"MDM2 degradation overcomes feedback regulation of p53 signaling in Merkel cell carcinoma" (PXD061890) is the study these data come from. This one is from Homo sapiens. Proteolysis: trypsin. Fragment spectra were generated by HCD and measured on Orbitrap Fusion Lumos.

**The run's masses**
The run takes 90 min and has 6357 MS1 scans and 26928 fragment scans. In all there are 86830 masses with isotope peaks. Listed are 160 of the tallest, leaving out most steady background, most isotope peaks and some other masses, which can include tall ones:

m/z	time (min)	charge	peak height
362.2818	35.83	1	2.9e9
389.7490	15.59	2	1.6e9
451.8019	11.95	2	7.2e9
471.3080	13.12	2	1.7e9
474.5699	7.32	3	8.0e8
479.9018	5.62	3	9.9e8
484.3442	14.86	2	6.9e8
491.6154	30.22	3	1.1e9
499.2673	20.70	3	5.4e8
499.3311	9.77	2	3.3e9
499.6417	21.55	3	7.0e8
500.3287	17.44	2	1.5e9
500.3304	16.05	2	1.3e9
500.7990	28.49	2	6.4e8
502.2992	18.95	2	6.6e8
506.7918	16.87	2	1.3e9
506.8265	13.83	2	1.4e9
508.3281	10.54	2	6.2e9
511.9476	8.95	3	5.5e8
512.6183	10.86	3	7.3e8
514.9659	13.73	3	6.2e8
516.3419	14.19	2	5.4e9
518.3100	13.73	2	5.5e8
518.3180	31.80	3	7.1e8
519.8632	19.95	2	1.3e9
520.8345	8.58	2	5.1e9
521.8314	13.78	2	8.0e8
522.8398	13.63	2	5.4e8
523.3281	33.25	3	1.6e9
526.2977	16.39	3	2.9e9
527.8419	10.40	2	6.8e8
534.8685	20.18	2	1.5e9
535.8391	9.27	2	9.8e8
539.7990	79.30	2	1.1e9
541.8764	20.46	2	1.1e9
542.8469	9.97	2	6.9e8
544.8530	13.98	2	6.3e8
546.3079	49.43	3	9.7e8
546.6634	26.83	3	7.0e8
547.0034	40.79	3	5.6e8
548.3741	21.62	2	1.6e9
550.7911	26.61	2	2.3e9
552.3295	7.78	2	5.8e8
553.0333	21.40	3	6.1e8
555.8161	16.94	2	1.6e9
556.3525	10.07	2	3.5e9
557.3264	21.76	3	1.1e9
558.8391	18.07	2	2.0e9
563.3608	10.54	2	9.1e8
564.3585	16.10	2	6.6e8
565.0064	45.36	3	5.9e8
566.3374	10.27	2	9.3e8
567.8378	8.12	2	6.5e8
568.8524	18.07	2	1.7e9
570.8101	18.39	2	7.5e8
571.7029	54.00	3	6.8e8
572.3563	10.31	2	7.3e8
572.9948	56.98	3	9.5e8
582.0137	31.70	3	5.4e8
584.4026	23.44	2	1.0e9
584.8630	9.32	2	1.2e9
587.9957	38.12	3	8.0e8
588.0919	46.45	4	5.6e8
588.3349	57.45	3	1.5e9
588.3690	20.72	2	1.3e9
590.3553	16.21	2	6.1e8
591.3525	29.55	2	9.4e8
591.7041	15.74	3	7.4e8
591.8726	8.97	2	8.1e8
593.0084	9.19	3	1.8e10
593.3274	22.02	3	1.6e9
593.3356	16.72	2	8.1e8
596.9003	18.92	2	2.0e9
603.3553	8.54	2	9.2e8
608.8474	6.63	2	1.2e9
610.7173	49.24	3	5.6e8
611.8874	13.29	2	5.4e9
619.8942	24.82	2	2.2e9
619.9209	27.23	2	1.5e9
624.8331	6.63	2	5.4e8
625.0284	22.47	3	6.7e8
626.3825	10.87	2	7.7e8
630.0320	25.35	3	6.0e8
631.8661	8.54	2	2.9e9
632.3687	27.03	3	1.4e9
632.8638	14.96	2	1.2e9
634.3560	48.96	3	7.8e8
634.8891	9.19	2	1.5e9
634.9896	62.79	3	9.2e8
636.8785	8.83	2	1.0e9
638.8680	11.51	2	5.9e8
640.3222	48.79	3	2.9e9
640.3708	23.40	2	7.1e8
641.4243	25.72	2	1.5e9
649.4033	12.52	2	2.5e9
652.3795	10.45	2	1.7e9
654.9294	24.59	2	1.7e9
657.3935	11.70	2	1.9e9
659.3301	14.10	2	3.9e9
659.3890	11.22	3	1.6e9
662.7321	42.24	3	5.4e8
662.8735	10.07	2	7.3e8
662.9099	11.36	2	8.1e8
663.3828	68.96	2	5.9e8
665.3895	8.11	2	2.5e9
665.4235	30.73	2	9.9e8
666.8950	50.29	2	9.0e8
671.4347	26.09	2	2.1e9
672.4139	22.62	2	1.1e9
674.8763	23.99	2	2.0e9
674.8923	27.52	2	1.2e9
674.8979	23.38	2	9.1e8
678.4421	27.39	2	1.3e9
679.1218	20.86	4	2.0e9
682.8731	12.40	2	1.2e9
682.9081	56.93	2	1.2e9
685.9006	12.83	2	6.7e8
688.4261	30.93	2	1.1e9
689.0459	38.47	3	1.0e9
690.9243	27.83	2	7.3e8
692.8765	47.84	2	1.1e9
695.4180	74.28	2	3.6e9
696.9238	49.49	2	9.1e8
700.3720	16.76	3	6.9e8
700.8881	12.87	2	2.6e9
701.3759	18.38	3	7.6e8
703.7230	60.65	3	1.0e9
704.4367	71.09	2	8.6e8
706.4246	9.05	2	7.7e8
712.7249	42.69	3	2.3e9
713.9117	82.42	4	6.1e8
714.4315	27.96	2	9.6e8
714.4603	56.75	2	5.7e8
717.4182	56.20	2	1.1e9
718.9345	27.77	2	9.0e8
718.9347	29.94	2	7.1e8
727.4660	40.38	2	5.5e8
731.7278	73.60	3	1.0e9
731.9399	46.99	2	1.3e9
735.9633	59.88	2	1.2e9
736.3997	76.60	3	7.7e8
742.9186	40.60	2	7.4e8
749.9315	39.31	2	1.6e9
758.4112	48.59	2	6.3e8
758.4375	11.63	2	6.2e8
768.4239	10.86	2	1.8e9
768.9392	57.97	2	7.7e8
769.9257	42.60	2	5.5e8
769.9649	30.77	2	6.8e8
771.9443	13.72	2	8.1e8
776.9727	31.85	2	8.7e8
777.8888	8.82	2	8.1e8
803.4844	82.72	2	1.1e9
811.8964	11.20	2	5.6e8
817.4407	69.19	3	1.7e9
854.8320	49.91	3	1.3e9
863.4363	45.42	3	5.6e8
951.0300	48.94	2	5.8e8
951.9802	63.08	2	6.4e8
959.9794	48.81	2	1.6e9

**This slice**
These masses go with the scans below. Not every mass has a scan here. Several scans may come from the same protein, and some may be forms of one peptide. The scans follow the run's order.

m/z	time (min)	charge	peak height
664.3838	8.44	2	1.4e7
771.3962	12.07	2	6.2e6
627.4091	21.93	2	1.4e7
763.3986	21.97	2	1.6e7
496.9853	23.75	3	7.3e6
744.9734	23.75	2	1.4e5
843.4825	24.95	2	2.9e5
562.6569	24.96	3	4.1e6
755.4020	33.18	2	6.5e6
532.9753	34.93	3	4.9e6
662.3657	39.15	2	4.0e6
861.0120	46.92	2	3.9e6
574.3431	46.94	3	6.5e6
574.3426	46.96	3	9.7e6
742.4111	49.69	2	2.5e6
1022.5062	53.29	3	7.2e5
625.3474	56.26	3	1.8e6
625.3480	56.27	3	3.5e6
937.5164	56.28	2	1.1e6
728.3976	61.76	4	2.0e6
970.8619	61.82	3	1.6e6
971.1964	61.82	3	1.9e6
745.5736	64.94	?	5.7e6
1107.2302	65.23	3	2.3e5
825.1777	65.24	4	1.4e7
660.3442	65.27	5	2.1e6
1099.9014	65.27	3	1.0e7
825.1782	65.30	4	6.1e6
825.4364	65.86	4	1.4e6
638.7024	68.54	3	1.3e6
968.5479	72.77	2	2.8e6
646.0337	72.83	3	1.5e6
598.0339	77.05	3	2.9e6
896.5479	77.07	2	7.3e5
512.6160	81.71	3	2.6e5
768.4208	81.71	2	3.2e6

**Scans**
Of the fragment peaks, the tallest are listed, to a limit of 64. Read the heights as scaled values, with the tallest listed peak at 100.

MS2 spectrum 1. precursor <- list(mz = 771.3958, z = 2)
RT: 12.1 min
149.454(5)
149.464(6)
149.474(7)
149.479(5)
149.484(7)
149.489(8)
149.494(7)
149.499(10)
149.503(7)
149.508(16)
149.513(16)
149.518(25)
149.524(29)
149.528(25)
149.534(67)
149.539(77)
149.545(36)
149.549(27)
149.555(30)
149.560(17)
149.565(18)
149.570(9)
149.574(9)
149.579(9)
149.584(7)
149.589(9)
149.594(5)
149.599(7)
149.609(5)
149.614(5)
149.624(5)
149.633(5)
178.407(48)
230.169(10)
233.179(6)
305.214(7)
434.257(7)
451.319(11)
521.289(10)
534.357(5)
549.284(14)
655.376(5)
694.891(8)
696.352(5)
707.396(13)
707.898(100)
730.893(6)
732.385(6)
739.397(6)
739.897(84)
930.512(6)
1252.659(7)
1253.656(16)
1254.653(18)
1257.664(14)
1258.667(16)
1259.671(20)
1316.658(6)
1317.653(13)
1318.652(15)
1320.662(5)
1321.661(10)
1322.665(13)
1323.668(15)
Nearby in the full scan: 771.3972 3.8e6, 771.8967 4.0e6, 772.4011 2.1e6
Peak assignments:
- 451.319: y1 +K(+304.21)
- 434.257: b1 +(+304.21)-E
- 549.284: b2 +D
- 696.352: b3 +F
- 534.357: y2-CH4SO
- 521.289: a2
- 739.397: p-CH4SO^2+
- 305.214: tag ion
Best hit: (+304.21)-EDFTM(+15.99)M(+15.99)K(+304.21)
Posterior probability: 90%
Source protein: Glycogen [starch] synthase, muscle (GYS1, P13807)

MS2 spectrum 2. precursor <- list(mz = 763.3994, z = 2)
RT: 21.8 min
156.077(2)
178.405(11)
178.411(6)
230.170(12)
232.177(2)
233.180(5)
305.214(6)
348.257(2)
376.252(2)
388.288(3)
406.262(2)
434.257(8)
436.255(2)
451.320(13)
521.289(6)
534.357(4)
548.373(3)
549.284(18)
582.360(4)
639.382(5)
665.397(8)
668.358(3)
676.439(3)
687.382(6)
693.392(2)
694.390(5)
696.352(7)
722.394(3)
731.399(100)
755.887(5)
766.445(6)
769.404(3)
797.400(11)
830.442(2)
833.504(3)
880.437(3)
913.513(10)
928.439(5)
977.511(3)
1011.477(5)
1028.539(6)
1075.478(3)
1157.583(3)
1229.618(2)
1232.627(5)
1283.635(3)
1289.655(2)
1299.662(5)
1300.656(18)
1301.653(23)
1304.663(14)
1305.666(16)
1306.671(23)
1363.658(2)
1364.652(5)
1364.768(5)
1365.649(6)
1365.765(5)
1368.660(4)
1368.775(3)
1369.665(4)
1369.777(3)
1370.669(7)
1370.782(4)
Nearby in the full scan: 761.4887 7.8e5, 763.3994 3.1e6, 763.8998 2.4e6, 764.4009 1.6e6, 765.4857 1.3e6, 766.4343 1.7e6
Relative to scan 1, this peptide measures about 15.99 Da lighter. Recurring here: scan 1's b1, b2, b3 and y1.
Peak assignments:
- 451.320: y1 +K(+304.21)
- 582.360: y2 +M
- 830.442: y4 +TM(+15.99)
- 977.511: y5 +F
- 434.257: b1 +(+304.21)-E
- 549.284: b2 +D
- 696.352: b3 +F
- 797.400: b4 +T
- 1075.478: b6 +M(+15.99)M
- 665.397: y3-CH4SO
- 766.445: y4-CH4SO
- 913.513: y5-CH4SO
- 1028.539: y6-CH4SO
- 880.437: b5-CH4SO
- 1011.477: b6-CH4SO
- 406.262: a1
- 521.289: a2
- 668.358: a3
- 769.404: a4
- 731.399: p-CH4SO^2+
- 305.214: tag ion
Best hit: (+304.21)-EDFTM(+15.99)MK(+304.21)
Posterior probability: 65%
Other possibilities: (+304.21)-EDFTMM(+15.99)K(+304.21), 35%
Source protein: Glycogen [starch] synthase, muscle (GYS1, P13807)

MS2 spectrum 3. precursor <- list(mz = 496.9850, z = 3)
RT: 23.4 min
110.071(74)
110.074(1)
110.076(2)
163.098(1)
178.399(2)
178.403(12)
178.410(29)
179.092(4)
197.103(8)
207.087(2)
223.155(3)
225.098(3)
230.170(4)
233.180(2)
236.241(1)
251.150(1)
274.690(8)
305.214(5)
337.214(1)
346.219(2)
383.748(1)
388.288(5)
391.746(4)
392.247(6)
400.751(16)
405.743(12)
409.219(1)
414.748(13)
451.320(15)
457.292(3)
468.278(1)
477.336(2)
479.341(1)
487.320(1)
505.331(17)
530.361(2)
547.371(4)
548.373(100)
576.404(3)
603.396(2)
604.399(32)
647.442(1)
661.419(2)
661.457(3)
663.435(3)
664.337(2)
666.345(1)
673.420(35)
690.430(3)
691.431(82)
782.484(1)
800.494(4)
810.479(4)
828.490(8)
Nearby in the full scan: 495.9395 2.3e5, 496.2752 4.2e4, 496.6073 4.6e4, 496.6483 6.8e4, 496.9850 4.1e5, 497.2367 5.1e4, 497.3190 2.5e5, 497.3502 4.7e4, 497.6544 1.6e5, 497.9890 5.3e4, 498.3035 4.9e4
Peak assignments:
- 451.320: y1 +K(+304.21)
- 548.373: y2 +P
- 274.690: y2^2+
- 661.457: y3 +I
- 392.247: b1 +(+304.21)-S
- 505.331: b2 +L
- 604.399: b3 +V
- 691.431: b4 +S
- 828.490: b5 +H
- 414.748: b5^2+
- 530.361: y2-H2O
- 487.320: b2-H2O
- 673.420: b4-H2O
- 810.479: b5-H2O
- 405.743: b5-H2O^2+
- 477.336: a2
- 576.404: a3
- 663.435: a4
- 800.494: a5
- 197.103: internal SH-CO
- 207.087: internal SH-H2O
- 223.155: internal HI-CO
- 225.098: internal SH
- 251.150: internal HI
- 110.071: imm. H
- 305.214: tag ion
Best hit: (+304.21)-SLVSHIPK(+304.21)
Posterior probability: 99%
Source protein: Protein PRR14L (PRR14L, Q5THK1)

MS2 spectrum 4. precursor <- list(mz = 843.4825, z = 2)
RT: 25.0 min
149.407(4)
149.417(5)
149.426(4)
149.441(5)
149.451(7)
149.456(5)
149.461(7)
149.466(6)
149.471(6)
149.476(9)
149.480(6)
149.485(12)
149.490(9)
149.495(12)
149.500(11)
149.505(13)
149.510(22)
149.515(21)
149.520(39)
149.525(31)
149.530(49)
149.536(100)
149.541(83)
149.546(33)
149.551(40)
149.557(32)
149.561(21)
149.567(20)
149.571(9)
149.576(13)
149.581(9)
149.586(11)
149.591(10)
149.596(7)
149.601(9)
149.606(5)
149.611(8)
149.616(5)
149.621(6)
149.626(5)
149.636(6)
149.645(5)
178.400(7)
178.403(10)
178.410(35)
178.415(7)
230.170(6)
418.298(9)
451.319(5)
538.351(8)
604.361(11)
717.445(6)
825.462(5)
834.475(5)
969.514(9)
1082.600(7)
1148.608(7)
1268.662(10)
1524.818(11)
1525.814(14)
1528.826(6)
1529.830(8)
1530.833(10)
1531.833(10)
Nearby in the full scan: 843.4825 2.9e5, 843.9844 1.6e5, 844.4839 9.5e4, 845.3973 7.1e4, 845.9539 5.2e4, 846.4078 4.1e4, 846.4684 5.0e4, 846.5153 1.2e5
Peak assignments:
- 451.319: y1 +K(+304.21)
- 538.351: y2 +S
- 825.462: y5 +SAE
- 969.514: y7 +GS
- 1082.600: y8 +L
- 1268.662: y10 +GE
- 418.298: b1 +(+304.21)-L
- 604.361: b3 +GE
- 717.445: b4 +L
- 1148.608: b9
- 834.475: p-H2O^2+
Best hit: (+304.21)-LGELGSSAESK(+304.21)
Posterior probability: 90%
Source protein: Microtubule cross-linking factor 1 (MTCL1, Q9Y4B5)

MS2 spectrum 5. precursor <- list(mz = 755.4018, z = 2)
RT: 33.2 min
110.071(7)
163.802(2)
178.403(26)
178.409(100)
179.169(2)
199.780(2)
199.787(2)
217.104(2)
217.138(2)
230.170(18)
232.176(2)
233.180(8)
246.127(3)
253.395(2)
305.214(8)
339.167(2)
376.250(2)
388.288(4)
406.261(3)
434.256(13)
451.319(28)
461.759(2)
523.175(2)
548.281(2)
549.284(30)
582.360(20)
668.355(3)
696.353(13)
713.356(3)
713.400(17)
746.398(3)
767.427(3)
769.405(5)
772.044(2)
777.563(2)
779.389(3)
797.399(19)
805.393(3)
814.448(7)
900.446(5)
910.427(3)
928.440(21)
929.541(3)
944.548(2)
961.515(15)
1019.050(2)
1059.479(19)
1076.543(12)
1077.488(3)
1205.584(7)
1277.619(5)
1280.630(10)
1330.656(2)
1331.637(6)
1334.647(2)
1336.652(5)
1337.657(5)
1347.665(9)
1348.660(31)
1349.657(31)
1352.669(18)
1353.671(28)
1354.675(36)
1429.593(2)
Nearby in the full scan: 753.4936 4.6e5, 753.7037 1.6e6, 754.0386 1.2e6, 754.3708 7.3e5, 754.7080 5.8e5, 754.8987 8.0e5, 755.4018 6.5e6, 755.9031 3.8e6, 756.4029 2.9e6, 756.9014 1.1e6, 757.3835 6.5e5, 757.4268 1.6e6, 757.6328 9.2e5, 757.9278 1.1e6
Relative to scan 1, the neutral mass is about 31.99 Da lighter. Shared peaks include that scan's b1, b2, b3 and y1.
Peak assignments:
- 451.319: y1 +K(+304.21)
- 582.360: y2 +M
- 713.400: y3 +M
- 814.448: y4 +T
- 961.515: y5 +F
- 1076.543: y6 +D
- 434.256: b1 +(+304.21)-E
- 549.284: b2 +D
- 696.353: b3 +F
- 797.399: b4 +T
- 928.440: b5 +M
- 1059.479: b6 +M
- 779.389: b4-H2O
- 910.427: b5-H2O
- 406.261: a1
- 668.355: a3
- 769.405: a4
- 900.446: a5
- 746.398: p-H2O^2+
- 305.214: tag ion
Best hit: (+304.21)-EDFTMMK(+304.21)
Posterior probability: 99%
Source protein: Glycogen [starch] synthase, muscle (GYS1, P13807)

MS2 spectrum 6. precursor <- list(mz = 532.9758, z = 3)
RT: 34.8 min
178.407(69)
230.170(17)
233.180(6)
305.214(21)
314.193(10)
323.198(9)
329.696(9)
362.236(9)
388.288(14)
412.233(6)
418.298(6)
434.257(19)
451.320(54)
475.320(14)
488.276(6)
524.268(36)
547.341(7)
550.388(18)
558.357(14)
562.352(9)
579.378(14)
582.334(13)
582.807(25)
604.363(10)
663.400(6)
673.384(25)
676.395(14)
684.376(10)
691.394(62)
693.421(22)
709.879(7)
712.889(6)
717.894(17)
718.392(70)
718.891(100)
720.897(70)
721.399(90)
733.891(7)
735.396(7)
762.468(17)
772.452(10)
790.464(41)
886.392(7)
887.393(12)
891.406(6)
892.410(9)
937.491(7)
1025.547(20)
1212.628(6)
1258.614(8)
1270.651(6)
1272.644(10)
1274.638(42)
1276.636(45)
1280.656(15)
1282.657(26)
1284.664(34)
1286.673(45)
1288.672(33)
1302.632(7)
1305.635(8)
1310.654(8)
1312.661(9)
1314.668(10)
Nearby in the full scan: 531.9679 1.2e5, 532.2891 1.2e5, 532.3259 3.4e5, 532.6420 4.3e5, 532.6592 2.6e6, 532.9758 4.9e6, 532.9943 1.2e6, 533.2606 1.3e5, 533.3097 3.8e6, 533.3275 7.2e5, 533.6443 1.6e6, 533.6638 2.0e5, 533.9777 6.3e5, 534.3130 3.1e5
Peak assignments:
- 451.320: y1 +K(+304.21)
- 550.388: y2 +V
- 937.491: y5 +SYD(+21.98)
- 582.334: y7^2+ +II
- 434.257: b1 +(+304.21)-E
- 547.341: b2 +I
- 305.214: tag ion
Best hit: (+304.21)-EIISYDVK(+304.21) plus a sodium ion in place of a proton (+21.982 Da), site not determined
Posterior probability: 40%
Source protein: N-acylneuraminate cytidylyltransferase (CMAS, Q8NFW8), if the peptide is right

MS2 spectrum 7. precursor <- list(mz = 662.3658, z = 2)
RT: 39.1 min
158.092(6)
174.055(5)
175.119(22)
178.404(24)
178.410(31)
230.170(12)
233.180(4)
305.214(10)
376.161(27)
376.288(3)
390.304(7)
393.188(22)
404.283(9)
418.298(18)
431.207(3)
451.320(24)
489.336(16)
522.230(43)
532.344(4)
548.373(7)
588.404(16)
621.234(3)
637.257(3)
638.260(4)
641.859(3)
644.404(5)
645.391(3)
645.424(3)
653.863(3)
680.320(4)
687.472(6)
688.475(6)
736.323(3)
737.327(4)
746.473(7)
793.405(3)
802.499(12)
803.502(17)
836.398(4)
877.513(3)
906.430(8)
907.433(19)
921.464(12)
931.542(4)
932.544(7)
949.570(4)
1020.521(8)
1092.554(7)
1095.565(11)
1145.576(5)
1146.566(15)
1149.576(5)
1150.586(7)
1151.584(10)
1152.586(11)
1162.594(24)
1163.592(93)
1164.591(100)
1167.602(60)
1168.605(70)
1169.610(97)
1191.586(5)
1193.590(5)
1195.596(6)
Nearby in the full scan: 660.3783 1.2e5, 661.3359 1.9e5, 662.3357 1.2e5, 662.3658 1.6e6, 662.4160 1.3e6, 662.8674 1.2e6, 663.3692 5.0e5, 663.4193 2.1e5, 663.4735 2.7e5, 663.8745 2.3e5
Peak assignments:
- 175.119: y1 +R
- 393.188: y2 +W(+31.99)
- 522.230: y3 +E
- 637.257: y4 +D
- 736.323: y5 +V
- 906.430: y7 +AV
- 418.298: b1 +(+304.21)-L
- 489.336: b2 +A
- 588.404: b3 +V
- 687.472: b4 +V
- 802.499: b5 +D
- 931.542: b6 +E
- 158.092: y1-NH3
- 376.161: y2-NH3
- 390.304: a1
- 305.214: tag ion
Best hit: (+304.21)-LAVVDEW(+31.99)R
Posterior probability: 90%
Source protein: N-acylneuraminate cytidylyltransferase (CMAS, Q8NFW8)

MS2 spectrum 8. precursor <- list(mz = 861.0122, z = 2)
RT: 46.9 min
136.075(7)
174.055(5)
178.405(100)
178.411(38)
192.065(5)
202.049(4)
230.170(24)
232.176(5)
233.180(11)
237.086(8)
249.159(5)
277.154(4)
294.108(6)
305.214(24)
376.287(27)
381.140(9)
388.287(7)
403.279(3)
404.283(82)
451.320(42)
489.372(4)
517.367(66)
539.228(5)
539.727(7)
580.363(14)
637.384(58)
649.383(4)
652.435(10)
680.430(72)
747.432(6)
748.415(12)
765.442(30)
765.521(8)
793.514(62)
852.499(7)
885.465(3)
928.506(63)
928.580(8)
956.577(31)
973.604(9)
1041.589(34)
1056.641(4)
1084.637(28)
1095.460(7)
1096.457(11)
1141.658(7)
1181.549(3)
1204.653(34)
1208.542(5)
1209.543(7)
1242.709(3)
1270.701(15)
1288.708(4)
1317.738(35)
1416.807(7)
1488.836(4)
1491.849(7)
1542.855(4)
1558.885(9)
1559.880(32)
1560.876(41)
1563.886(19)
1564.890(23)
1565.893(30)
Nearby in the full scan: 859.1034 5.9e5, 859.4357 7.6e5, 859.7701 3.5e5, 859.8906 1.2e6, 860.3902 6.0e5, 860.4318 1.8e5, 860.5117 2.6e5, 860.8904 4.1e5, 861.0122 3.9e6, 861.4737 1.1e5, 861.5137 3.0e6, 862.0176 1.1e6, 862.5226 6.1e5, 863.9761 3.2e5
Peak assignments:
- 451.320: y1 +K(+304.21)
- 580.363: y2 +E
- 637.384: y3 +G
- 765.442: y4 +Q
- 928.506: y5 +Y
- 1041.589: y6 +L
- 1204.653: y7 +Y
- 1317.738: y8 +L
- 404.283: b1 +(+304.21)-V
- 517.367: b2 +L
- 680.430: b3 +Y
- 793.514: b4 +L
- 956.577: b5 +Y
- 1084.637: b6 +Q
- 1141.658: b7 +G
- 1270.701: b8 +E
- 747.432: y4-H2O
- 748.415: y4-NH3
- 376.287: a1
- 489.372: a2
- 652.435: a3
- 765.521: a4
- 928.580: a5
- 1056.641: a6
- 1242.709: a8
- 852.499: p-NH3^2+
- 249.159: internal LY-CO
- 277.154: internal LY
- 136.075: imm. Y
- 305.214: tag ion
Best hit: (+304.21)-VLYLYQGEK(+304.21)
Posterior probability: 99%
Source protein: Constitutive coactivator of peroxisome proliferator-activated receptor gamma (FAM120B, Q96EK7)

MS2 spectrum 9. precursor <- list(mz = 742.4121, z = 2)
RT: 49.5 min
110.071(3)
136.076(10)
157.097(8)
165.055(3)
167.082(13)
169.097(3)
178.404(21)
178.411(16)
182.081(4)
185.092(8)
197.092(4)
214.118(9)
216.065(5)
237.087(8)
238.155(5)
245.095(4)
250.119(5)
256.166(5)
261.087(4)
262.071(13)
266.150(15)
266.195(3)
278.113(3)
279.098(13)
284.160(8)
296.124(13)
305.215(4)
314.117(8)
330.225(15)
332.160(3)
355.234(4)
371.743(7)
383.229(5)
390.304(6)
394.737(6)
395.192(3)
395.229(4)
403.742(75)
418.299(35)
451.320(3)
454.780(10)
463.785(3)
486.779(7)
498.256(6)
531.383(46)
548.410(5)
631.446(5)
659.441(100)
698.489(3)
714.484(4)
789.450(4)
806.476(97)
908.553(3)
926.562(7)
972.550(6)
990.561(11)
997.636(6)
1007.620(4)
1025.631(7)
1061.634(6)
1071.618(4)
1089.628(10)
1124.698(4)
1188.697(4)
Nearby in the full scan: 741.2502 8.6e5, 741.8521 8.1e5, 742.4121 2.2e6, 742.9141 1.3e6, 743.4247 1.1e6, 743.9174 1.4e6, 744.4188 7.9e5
Peak assignments:
- 182.081: y1 +Y
- 296.124: y2 +N
- 395.192: y3 +V
- 418.299: b1 +(+304.21)-L
- 531.383: b2 +L
- 659.441: b3 +Q
- 806.476: b4 +M(+15.99)
- 990.561: b6 +PS
- 1089.628: b7 +V
- 1188.697: b8 +V
- 278.113: y2-H2O
- 279.098: y2-NH3
- 789.450: b4-NH3
- 926.562: b6-CH4SO
- 972.550: b6-H2O
- 1025.631: b7-CH4SO
- 1071.618: b7-H2O
- 1124.698: b8-CH4SO
- 390.304: a1
- 631.446: a3
- 1061.634: a7
- 157.097: internal PS-CO
- 167.082: internal PS-H2O
- 185.092: internal PS
- 214.118: internal VN
- 245.095: internal M(+15.99)P
- 266.150: internal PSV-H2O
- 284.160: internal PSV
- 383.229: internal PSVV
- 136.076: imm. Y
- 305.215: tag ion
Best hit: (+304.21)-LLQM(+15.99)PSVVNY
Posterior probability: 99%
Source protein: Inverted formin-2 (INF2, Q27J81)

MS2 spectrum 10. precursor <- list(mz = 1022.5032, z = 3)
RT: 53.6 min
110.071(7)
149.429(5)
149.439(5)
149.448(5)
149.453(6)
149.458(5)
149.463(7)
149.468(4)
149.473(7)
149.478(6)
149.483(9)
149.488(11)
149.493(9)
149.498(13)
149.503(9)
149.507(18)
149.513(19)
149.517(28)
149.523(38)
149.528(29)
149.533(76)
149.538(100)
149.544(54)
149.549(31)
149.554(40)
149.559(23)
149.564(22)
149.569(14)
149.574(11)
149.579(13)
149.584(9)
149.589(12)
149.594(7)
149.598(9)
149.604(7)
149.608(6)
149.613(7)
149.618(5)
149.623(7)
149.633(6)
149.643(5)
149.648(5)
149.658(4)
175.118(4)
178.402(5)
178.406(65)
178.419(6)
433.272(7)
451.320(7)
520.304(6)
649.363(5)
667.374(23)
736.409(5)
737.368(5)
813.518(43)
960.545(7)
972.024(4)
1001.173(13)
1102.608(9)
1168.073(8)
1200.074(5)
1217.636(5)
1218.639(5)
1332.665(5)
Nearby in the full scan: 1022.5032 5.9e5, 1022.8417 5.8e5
Peak assignments:
- 175.118: y1 +R
- 813.518: y7
- 1102.608: y10 +SSD
- 1217.636: y11 +D
- 1332.665: y12 +D
- 1200.074: y21^2+
- 433.272: b1 +(+304.21)-Q
- 520.304: b2 +S
- 667.374: b3 +F
- 960.545: b6 +PPV
- 649.363: b3-H2O
- 1001.173: p-CH4SO^3+
- 110.071: imm. H
- 1218.639: y11 M+1
Best hit: (+304.21)-QSFPPVC(+57.02)THN(+0.98)M(+15.99)LDDSSDPILTTIR
Posterior probability: 85%
Source protein: Glycogen [starch] synthase, muscle (GYS1, P13807)

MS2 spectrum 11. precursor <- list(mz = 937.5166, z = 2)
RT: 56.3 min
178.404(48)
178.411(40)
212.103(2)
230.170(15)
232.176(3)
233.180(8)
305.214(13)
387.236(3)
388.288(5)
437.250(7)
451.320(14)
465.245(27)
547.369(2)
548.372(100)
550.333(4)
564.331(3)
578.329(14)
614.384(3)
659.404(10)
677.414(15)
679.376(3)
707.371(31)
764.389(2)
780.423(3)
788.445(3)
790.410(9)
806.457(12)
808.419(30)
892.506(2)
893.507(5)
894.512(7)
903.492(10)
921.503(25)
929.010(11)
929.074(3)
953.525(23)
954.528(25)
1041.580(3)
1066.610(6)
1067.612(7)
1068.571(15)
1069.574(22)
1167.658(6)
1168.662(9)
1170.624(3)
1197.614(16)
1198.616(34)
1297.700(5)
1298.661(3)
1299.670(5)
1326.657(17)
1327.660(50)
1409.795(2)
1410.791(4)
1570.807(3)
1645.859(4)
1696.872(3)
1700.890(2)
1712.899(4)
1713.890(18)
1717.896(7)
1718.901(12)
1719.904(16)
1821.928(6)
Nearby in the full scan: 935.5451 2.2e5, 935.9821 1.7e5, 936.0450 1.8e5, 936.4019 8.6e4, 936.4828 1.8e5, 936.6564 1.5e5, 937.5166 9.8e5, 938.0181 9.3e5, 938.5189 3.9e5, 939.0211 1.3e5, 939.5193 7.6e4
Peak assignments:
- 451.320: y1 +K(+304.21)
- 548.372: y2 +P
- 677.414: y3 +E
- 806.457: y4 +E
- 953.525: y5 +F
- 1066.610: y6 +I
- 1167.658: y7 +T
- 1409.795: y9 +LE
- 465.245: b1 +(+304.21)-C(+57.02)
- 578.329: b2 +L
- 707.371: b3 +E
- 808.419: b4 +T
- 921.503: b5 +I
- 1068.571: b6 +F
- 1197.614: b7 +E
- 1326.657: b8 +E
- 659.404: y3-H2O
- 788.445: y4-H2O
- 790.410: b4-H2O
- 903.492: b5-H2O
- 437.250: a1
- 550.333: a2
- 679.376: a3
- 780.423: a4
- 893.507: a5
- 1298.661: a8
- 305.214: tag ion
- 954.528: y5 M+1
- 1067.612: y6 M+1
- 1410.791: y9 M+1
Best hit: (+304.21)-C(+57.02)LETIFEEPK(+304.21)
Posterior probability: 99%
Source protein: Protein PRR14L (PRR14L, Q5THK1)

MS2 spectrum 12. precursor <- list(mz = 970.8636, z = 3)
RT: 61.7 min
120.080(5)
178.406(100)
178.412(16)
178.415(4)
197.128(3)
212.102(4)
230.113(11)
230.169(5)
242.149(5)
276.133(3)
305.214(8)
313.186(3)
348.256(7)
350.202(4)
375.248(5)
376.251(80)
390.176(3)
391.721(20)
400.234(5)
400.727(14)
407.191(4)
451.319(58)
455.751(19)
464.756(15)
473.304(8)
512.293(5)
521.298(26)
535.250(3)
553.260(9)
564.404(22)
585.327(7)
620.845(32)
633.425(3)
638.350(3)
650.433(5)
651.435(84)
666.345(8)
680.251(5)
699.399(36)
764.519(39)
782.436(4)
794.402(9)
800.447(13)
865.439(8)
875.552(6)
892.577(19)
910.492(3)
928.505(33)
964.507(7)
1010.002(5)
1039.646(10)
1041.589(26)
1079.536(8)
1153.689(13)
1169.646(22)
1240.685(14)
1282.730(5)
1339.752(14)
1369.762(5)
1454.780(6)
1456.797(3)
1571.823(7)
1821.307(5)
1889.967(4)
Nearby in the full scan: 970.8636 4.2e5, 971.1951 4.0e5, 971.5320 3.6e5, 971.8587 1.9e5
Peak assignments:
- 451.319: y1 +K(+304.21)
- 564.404: y2 +L
- 651.435: y3 +S
- 764.519: y4 +I
- 892.577: y5 +Q
- 1039.646: y6 +F
- 1153.689: y7 +N
- 1282.730: y8 +E
- 1369.762: y9 +S
- 1456.797: y10 +S
- 1571.823: y11 +D
- 376.251: b1 +(+304.21)-A
- 473.304: b2 +P
- 699.399: b4 +PE
- 800.447: b5 +T
- 928.505: b6 +Q
- 1041.589: b7 +L
- 1169.646: b8 +Q
- 1240.685: b9 +A
- 1339.752: b10 +V
- 1454.780: b11 +D
- 633.425: y3-H2O
- 875.552: y5-NH3
- 782.436: b5-H2O
- 910.492: b6-H2O
- 348.256: a1
- 212.102: internal TQ-H2O
- 230.113: internal TQ
- 242.149: internal QL
- 276.133: internal FQ
- 313.186: internal LQA
- 390.176: internal NFQ
- 553.260: internal PPETQ
- 666.345: internal PPETQL
- 120.080: imm. F
- 305.214: tag ion
Best hit: (+304.21)-APPETQLQAVDSSENFQISLK(+304.21)
Posterior probability: 99%
Source protein: Transcription factor E2F1 (E2F1, Q01094)

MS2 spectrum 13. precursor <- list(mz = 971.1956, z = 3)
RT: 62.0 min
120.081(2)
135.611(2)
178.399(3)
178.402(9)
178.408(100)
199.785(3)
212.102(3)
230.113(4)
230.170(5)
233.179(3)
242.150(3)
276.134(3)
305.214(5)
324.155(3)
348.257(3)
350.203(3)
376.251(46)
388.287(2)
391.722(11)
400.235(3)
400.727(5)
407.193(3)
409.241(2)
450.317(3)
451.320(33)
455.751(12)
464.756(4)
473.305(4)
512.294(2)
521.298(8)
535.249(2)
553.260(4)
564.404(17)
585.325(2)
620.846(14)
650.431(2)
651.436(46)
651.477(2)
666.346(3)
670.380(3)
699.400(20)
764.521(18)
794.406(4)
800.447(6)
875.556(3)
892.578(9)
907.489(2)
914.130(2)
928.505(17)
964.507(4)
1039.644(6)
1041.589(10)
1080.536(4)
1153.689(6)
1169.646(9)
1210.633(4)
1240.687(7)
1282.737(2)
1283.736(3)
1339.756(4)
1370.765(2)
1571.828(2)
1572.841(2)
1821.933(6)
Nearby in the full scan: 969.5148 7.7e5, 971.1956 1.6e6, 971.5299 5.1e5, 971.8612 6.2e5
Peak assignments:
- 451.320: y1 +K(+304.21)
- 564.404: y2 +L
- 651.436: y3 +S
- 764.521: y4 +I
- 892.578: y5 +Q
- 1039.644: y6 +F
- 1153.689: y7 +N
- 1282.737: y8 +E
- 1571.828: y11 +DSS
- 376.251: b1 +(+304.21)-A
- 473.305: b2 +P
- 699.400: b4 +PE
- 800.447: b5 +T
- 928.505: b6 +Q
- 1041.589: b7 +L
- 1169.646: b8 +Q
- 1240.687: b9 +A
- 1339.756: b10 +V
- 875.556: y5-NH3
- 1210.633: y19-H2O^2+
- 348.257: a1
- 212.102: internal TQ-H2O
- 230.113: internal TQ
- 242.150: internal QL
- 276.134: internal FQ
- 324.155: internal PPE
- 553.260: internal PPETQ
- 666.346: internal PPETQL
- 120.081: imm. F
- 305.214: tag ion
- 1283.736: y8 M+1
- 1572.841: y11 M+1
Best hit: (+304.21)-APPETQLQAVDSSENFQISLK(+304.21) as its M+1 isotope
Posterior probability: 99%
Source protein: Transcription factor E2F1 (E2F1, Q01094)

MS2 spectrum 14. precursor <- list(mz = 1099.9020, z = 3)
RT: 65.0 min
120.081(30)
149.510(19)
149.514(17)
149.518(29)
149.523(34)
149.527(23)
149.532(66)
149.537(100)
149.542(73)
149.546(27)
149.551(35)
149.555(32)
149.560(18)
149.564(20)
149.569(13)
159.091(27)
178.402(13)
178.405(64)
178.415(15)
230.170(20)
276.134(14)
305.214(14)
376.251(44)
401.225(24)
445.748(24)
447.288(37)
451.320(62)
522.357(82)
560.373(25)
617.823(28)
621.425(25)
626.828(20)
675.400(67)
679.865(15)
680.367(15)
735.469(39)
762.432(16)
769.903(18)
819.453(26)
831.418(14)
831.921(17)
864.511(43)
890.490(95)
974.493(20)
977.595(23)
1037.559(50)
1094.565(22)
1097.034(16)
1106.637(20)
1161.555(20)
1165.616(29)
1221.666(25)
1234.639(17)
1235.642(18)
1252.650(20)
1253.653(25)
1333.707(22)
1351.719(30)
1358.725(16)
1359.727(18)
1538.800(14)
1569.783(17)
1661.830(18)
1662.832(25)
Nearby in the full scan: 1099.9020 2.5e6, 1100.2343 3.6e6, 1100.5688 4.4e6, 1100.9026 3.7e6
Peak assignments:
- 451.320: y1 +K(+304.21)
- 522.357: y2 +A
- 621.425: y3 +V
- 735.469: y4 +N
- 864.511: y5 +E
- 977.595: y6 +I
- 1106.637: y7 +E
- 1221.666: y8 +D
- 1358.725: y9 +H
- 679.865: y9^2+
- 1661.830: y12 +STD
- 831.418: y12^2+
- 376.251: b1 +(+304.21)-A
- 447.288: b2 +A
- 560.373: b3 +L
- 675.400: b4 +D
- 762.432: b5 +S
- 819.453: b6 +G
- 890.490: b7 +A
- 1037.559: b8 +F
- 1165.616: b9 +Q
- 1252.650: b10 +S
- 1351.719: b11 +V
- 1234.639: b10-H2O
- 1333.707: b11-H2O
- 276.134: internal FQ
- 120.081: imm. F
- 159.091: imm. W
- 305.214: tag ion
- 680.367: y9^2+ M+1
- 831.921: y12^2+ M+1
- 1235.642: b10-H2O M+1
- 1253.653: b10 M+1
- 1359.727: y9 M+1
- 1662.832: y12 M+1
Best hit: (+304.21)-AALDSGAFQSVWVSTDHDEIENVAK(+304.21)
Posterior probability: 99%
Source protein: N-acylneuraminate cytidylyltransferase (CMAS, Q8NFW8)

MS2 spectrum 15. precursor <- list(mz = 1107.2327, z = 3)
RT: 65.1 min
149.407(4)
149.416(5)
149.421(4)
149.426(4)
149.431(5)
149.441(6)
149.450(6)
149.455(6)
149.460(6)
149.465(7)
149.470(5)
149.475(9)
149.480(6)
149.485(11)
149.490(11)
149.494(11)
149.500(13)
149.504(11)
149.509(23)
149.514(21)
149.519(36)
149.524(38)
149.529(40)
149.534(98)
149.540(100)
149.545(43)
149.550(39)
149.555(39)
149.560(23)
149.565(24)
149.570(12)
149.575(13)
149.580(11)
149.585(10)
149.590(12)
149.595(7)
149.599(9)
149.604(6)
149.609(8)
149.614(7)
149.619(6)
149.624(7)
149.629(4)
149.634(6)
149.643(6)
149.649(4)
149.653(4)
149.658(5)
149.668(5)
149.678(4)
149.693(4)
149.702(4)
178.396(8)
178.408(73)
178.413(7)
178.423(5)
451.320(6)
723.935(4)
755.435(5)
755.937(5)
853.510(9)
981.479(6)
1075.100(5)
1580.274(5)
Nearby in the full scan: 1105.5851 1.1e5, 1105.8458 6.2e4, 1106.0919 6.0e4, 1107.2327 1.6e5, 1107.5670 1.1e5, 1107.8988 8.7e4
Peak assignments:
- 451.320: y1 +K(+304.21)
Best hit: (+304.21)-AALDSGAFQSVWVSTDHDEIENVAK(+304.21) with a sodium ion in place of a proton (+21.982 Da) (unlocalised)
Posterior probability: 40%
Source protein: N-acylneuraminate cytidylyltransferase (CMAS, Q8NFW8), if the peptide is right

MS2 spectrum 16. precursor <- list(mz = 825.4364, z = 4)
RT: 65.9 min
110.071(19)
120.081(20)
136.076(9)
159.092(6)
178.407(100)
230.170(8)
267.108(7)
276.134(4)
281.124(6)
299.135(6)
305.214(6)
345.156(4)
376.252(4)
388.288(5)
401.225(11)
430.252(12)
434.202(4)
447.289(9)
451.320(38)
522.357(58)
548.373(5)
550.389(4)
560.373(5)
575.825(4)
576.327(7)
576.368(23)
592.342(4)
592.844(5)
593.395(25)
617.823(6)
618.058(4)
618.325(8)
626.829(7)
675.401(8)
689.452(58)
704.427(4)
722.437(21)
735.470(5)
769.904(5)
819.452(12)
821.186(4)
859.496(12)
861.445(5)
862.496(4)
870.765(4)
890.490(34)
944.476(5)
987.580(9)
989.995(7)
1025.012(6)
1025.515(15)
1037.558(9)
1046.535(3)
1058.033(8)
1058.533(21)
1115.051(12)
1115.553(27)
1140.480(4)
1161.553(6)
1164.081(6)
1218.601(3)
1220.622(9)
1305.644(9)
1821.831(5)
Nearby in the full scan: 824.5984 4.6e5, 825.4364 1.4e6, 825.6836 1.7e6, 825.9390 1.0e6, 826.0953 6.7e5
Peak assignments:
- 451.320: y1 +K(+304.21)
- 522.357: y2 +A
- 735.470: y4 +NV
- 376.252: b1 +(+304.21)-A
- 447.289: b2 +A
- 560.373: b3 +L
- 675.401: b4 +D
- 819.452: b6 +SG
- 890.490: b7 +A
- 1037.558: b8 +F
- 1058.033: y16-H2O^2+
- 1058.533: y16-NH3^2+
- 862.496: a7
- 276.134: internal GAF
- 434.202: internal AFQS
- 110.071: imm. H
- 120.081: imm. F
- 159.092: imm. W
- 305.214: tag ion
Best hit: (+304.21)-AALDSGAFQSVWVSTDHDEIENVAK(+304.21) as its M+1 isotope
Posterior probability: 90%
Source protein: N-acylneuraminate cytidylyltransferase (CMAS, Q8NFW8)

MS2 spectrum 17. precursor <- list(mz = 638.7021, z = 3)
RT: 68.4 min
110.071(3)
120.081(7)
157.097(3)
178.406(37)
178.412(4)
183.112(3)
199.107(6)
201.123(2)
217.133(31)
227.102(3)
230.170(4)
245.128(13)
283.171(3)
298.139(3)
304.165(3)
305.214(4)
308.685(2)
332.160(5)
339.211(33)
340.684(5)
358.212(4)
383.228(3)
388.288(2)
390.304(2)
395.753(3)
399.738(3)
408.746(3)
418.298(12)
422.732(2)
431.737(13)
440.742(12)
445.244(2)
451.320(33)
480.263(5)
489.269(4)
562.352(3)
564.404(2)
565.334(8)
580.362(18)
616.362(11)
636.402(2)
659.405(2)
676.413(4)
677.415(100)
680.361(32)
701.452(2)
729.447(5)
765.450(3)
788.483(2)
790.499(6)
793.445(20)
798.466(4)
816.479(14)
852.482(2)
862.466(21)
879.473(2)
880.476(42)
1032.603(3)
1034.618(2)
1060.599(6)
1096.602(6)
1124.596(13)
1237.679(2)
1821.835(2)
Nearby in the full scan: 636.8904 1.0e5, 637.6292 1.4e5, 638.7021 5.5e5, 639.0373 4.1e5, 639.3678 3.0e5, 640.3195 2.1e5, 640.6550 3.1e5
Peak assignments:
- 451.320: y1 +K(+304.21)
- 580.362: y2 +E
- 677.415: y3 +P
- 339.211: y3^2+
- 790.499: y4 +L
- 395.753: y4^2+
- 1034.618: y6 +PF
- 418.298: b1 +(+304.21)-L
- 565.334: b2 +M(+15.99)
- 680.361: b3 +D
- 793.445: b4 +I
- 880.476: b5 +S
- 1124.596: b7 +PF
- 1237.679: b8 +L
- 562.352: y2-H2O
- 659.405: y3-H2O
- 616.362: b3-CH4SO
- 729.447: b4-CH4SO
- 816.479: b5-CH4SO
- 862.466: b5-H2O
- 1060.599: b7-CH4SO
- 390.304: a1
- 765.450: a4
- 852.482: a5
- 1096.602: a7
- 183.112: internal IS-H2O
- 199.107: internal PE-CO
- 201.123: internal IS
- 217.133: internal PF-CO
- 227.102: internal PE
- 245.128: internal PF
- 332.160: internal SPF
- 358.212: internal PFL
- 445.244: internal ISPF
- 120.081: imm. F
- 305.214: tag ion
Best hit: (+304.21)-LM(+15.99)DISPFLPEK(+304.21)
Posterior probability: 99%
Source protein: Microtubule cross-linking factor 1 (MTCL1, Q9Y4B5)

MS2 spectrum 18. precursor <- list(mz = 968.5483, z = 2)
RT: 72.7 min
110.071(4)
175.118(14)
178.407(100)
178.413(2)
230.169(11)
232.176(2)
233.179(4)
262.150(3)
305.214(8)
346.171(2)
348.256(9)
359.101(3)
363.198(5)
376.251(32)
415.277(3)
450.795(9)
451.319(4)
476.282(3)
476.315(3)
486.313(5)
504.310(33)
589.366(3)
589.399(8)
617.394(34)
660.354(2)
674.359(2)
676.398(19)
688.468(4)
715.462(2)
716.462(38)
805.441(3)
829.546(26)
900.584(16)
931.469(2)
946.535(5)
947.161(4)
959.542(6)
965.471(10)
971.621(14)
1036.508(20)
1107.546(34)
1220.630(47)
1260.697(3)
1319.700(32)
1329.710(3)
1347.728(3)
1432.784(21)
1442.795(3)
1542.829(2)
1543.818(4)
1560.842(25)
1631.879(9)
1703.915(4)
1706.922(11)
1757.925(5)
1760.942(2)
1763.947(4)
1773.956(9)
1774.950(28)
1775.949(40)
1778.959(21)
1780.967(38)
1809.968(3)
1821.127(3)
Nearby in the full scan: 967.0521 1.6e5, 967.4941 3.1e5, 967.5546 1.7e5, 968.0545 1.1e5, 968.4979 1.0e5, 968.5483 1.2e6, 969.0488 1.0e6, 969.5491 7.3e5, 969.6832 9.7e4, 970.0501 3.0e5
Peak assignments:
- 175.118: y1 +R
- 262.150: y2 +S
- 363.198: y3 +T
- 476.282: y4 +L
- 589.366: y5 +L
- 676.398: y6 +S
- 805.441: y7 +E
- 965.471: y8 +C(+57.02)
- 1036.508: y9 +A
- 1107.546: y10 +A
- 1220.630: y11 +L
- 1319.700: y12 +V
- 660.354: y12^2+
- 1432.784: y13 +L
- 1560.842: y14 +Q
- 376.251: b1 +(+304.21)-A
- 504.310: b2 +Q
- 617.394: b3 +L
- 716.462: b4 +V
- 829.546: b5 +L
- 900.584: b6 +A
- 971.621: b7 +A
- 1260.697: b9 +C(+57.02)E
- 1347.728: b10 +S
- 346.171: y3-NH3
- 1542.829: y14-H2O
- 1543.818: y14-NH3
- 1329.710: b10-H2O
- 1442.795: b11-H2O
- 348.256: a1
- 476.315: a2
- 589.399: a3
- 688.468: a4
- 959.542: p-H2O^2+
- 305.214: tag ion
Best hit: (+304.21)-AQLVLAAC(+57.02)ESLLTSR
Posterior probability: 99%
Source protein: Inverted formin-2 (INF2, Q27J81)

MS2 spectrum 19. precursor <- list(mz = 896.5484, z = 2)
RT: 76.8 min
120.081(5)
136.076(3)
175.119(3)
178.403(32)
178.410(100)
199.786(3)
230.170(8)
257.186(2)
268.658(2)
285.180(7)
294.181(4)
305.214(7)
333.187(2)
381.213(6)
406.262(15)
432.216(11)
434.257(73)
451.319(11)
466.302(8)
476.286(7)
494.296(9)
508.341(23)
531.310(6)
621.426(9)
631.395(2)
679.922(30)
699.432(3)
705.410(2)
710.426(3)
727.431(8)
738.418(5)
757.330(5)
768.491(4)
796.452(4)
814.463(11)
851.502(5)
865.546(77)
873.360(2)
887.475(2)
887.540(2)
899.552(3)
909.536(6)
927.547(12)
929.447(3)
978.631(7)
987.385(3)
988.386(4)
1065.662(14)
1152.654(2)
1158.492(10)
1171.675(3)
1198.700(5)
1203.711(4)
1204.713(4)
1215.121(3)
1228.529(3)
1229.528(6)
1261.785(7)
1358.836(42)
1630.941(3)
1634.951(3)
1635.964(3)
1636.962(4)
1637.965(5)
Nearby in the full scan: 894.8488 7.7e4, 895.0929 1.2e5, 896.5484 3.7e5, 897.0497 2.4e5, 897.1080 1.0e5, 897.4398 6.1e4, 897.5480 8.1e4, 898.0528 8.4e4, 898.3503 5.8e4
Peak assignments:
- 451.319: y1 +K(+304.21)
- 508.341: y2 +G
- 621.426: y3 +L
- 768.491: y4 +F
- 865.546: y5 +P
- 978.631: y6 +L
- 1065.662: y7 +S
- 1261.785: y9 +PV
- 631.395: y9^2+
- 1358.836: y10 +P
- 679.922: y10^2+
- 434.257: b1 +(+304.21)-E
- 531.310: b2 +P
- 727.431: b4 +PV
- 814.463: b5 +S
- 927.547: b6 +L
- 1171.675: b8 +PF
- 796.452: b5-H2O
- 909.536: b6-H2O
- 406.262: a1
- 699.432: a4
- 899.552: a6
- 887.540: p-H2O^2+
- 294.181: internal PPV
- 381.213: internal PPVS
- 494.296: internal PPVSL
- 120.081: imm. F
- 305.214: tag ion
Best hit: (+304.21)-EPPVSLPFLGK(+304.21)
Posterior probability: 99%
Source protein: GPI ethanolamine phosphate transferase 3, catalytic subunit (PIGO, Q8TEQ8)

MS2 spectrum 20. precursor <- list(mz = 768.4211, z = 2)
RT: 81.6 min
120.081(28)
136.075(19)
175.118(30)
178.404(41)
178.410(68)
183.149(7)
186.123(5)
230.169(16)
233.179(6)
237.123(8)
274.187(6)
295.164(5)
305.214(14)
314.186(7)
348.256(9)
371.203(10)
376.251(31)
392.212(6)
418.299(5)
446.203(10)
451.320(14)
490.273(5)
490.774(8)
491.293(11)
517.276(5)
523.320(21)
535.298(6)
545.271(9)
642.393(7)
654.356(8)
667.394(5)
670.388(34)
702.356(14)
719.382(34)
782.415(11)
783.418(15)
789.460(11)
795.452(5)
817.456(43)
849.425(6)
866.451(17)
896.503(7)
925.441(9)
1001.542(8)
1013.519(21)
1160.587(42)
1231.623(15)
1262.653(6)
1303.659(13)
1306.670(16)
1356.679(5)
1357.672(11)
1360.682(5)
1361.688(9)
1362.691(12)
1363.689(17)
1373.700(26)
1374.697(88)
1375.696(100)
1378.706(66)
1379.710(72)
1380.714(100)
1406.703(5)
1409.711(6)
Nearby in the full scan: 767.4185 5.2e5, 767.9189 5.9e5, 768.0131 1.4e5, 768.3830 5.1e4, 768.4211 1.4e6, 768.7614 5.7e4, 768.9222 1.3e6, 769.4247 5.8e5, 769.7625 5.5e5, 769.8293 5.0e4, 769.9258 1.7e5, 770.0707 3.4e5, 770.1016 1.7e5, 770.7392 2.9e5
Peak assignments:
- 175.118: y1 +R
- 274.187: y2 +V
- 535.298: y4 +FN
- 719.382: y6 +PS
- 866.451: y7 +F
- 1013.519: y8 +F
- 1160.587: y9 +F
- 376.251: b1 +(+304.21)-A
- 523.320: b2 +F
- 670.388: b3 +F
- 817.456: b4 +F
- 1001.542: b6 +PS
- 1262.653: b8 +FN
- 371.203: y3-NH3
- 702.356: y6-NH3
- 849.425: y7-NH3
- 896.503: b5-H2O
- 348.256: a1
- 642.393: a3
- 789.460: a4
- 446.203: internal PSFN
- 545.271: internal PSFNV
- 120.081: imm. F
- 305.214: tag ion
Best hit: (+304.21)-AFFFPSFNVR
Posterior probability: 99%
Source protein: GPI ethanolamine phosphate transferase 3, catalytic subunit (PIGO, Q8TEQ8)

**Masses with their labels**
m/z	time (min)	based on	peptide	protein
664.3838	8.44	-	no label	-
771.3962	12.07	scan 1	(+304.21)-EDFTM(+15.99)M(+15.99)K(+304.21)	GYS1
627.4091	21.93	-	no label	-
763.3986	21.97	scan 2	(+304.21)-EDFTM(+15.99)MK(+304.21) (site uncertain)	GYS1
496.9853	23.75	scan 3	(+304.21)-SLVSHIPK(+304.21)	PRR14L
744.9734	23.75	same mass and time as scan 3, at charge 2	(+304.21)-SLVSHIPK(+304.21)	PRR14L
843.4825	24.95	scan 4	(+304.21)-LGELGSSAESK(+304.21)	MTCL1
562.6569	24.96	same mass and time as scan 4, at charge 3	(+304.21)-LGELGSSAESK(+304.21)	MTCL1
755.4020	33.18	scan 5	(+304.21)-EDFTMMK(+304.21)	GYS1
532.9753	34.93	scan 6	(+304.21)-EIISYDVK(+304.21) with a sodium ion in place of a proton (+21.982 Da); the site is not settled (only a guess)	CMAS, if the peptide is right
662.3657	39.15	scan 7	(+304.21)-LAVVDEW(+31.99)R	CMAS
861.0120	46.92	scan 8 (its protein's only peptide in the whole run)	(+304.21)-VLYLYQGEK(+304.21)	FAM120B (rests on one peptide)
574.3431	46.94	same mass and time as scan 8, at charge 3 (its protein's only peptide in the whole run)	(+304.21)-VLYLYQGEK(+304.21)	FAM120B (rests on one peptide)
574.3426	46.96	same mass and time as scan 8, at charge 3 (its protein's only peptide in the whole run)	(+304.21)-VLYLYQGEK(+304.21)	FAM120B (rests on one peptide)
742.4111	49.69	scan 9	(+304.21)-LLQM(+15.99)PSVVNY	INF2
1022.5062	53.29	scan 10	(+304.21)-QSFPPVC(+57.02)THN(+0.98)M(+15.99)LDDSSDPILTTIR	GYS1
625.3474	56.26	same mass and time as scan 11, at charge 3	(+304.21)-C(+57.02)LETIFEEPK(+304.21)	PRR14L
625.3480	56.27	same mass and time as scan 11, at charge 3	(+304.21)-C(+57.02)LETIFEEPK(+304.21)	PRR14L
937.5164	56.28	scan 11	(+304.21)-C(+57.02)LETIFEEPK(+304.21)	PRR14L
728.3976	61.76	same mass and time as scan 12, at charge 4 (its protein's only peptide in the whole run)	(+304.21)-APPETQLQAVDSSENFQISLK(+304.21)	E2F1 (rests on one peptide)
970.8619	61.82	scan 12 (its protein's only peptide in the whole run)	(+304.21)-APPETQLQAVDSSENFQISLK(+304.21)	E2F1 (rests on one peptide)
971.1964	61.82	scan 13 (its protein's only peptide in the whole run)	(+304.21)-APPETQLQAVDSSENFQISLK(+304.21) as its M+1 isotope	E2F1 (rests on one peptide)
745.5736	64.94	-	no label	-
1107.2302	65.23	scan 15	(+304.21)-AALDSGAFQSVWVSTDHDEIENVAK(+304.21), carrying a sodium ion in place of a proton (+21.982 Da) at an undetermined site (only a guess)	CMAS, if the peptide is right
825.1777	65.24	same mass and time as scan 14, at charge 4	(+304.21)-AALDSGAFQSVWVSTDHDEIENVAK(+304.21)	CMAS
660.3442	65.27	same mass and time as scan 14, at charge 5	(+304.21)-AALDSGAFQSVWVSTDHDEIENVAK(+304.21)	CMAS
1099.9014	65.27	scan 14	(+304.21)-AALDSGAFQSVWVSTDHDEIENVAK(+304.21)	CMAS
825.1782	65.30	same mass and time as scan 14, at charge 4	(+304.21)-AALDSGAFQSVWVSTDHDEIENVAK(+304.21)	CMAS
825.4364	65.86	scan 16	(+304.21)-AALDSGAFQSVWVSTDHDEIENVAK(+304.21) as its M+1 isotope	CMAS
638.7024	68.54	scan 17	(+304.21)-LM(+15.99)DISPFLPEK(+304.21)	MTCL1
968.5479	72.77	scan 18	(+304.21)-AQLVLAAC(+57.02)ESLLTSR	INF2
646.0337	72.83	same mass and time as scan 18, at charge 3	(+304.21)-AQLVLAAC(+57.02)ESLLTSR	INF2
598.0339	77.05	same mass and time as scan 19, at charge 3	(+304.21)-EPPVSLPFLGK(+304.21)	PIGO
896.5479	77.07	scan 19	(+304.21)-EPPVSLPFLGK(+304.21)	PIGO
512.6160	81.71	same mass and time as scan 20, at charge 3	(+304.21)-AFFFPSFNVR	PIGO
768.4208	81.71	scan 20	(+304.21)-AFFFPSFNVR	PIGO

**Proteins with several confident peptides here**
- Scans 1, 2, 5 and 10: 2 peptides of Glycogen [starch] synthase, muscle (GYS1, P13807). These scans cover residues 423-429 and 438-461 of its 737 residues.
- Scans 3 and 11: 2 peptides of Protein PRR14L (PRR14L, Q5THK1). These scans cover residues 1585-1592 and 2061-2070 of its 2151 residues.
- Scans 4 and 17: 2 peptides of Microtubule cross-linking factor 1 (MTCL1, Q9Y4B5). These scans cover residues 1196-1206 and 1395-1405 of its 1905 residues.
- Scans 7, 14 and 16: 2 peptides of N-acylneuraminate cytidylyltransferase (CMAS, Q8NFW8). These scans cover residues 78-102 and 351-358 of its 434 residues. Scans 6 and 15 may belong here too.
- Scans 9 and 18: 2 peptides of Inverted formin-2 (INF2, Q27J81). These scans cover residues 41-50 and 738-752 of its 1249 residues.
- Scans 19 and 20: 2 peptides of GPI ethanolamine phosphate transferase 3, catalytic subunit (PIGO, Q8TEQ8). These scans cover residues 93-103 and 193-202 of its 1089 residues.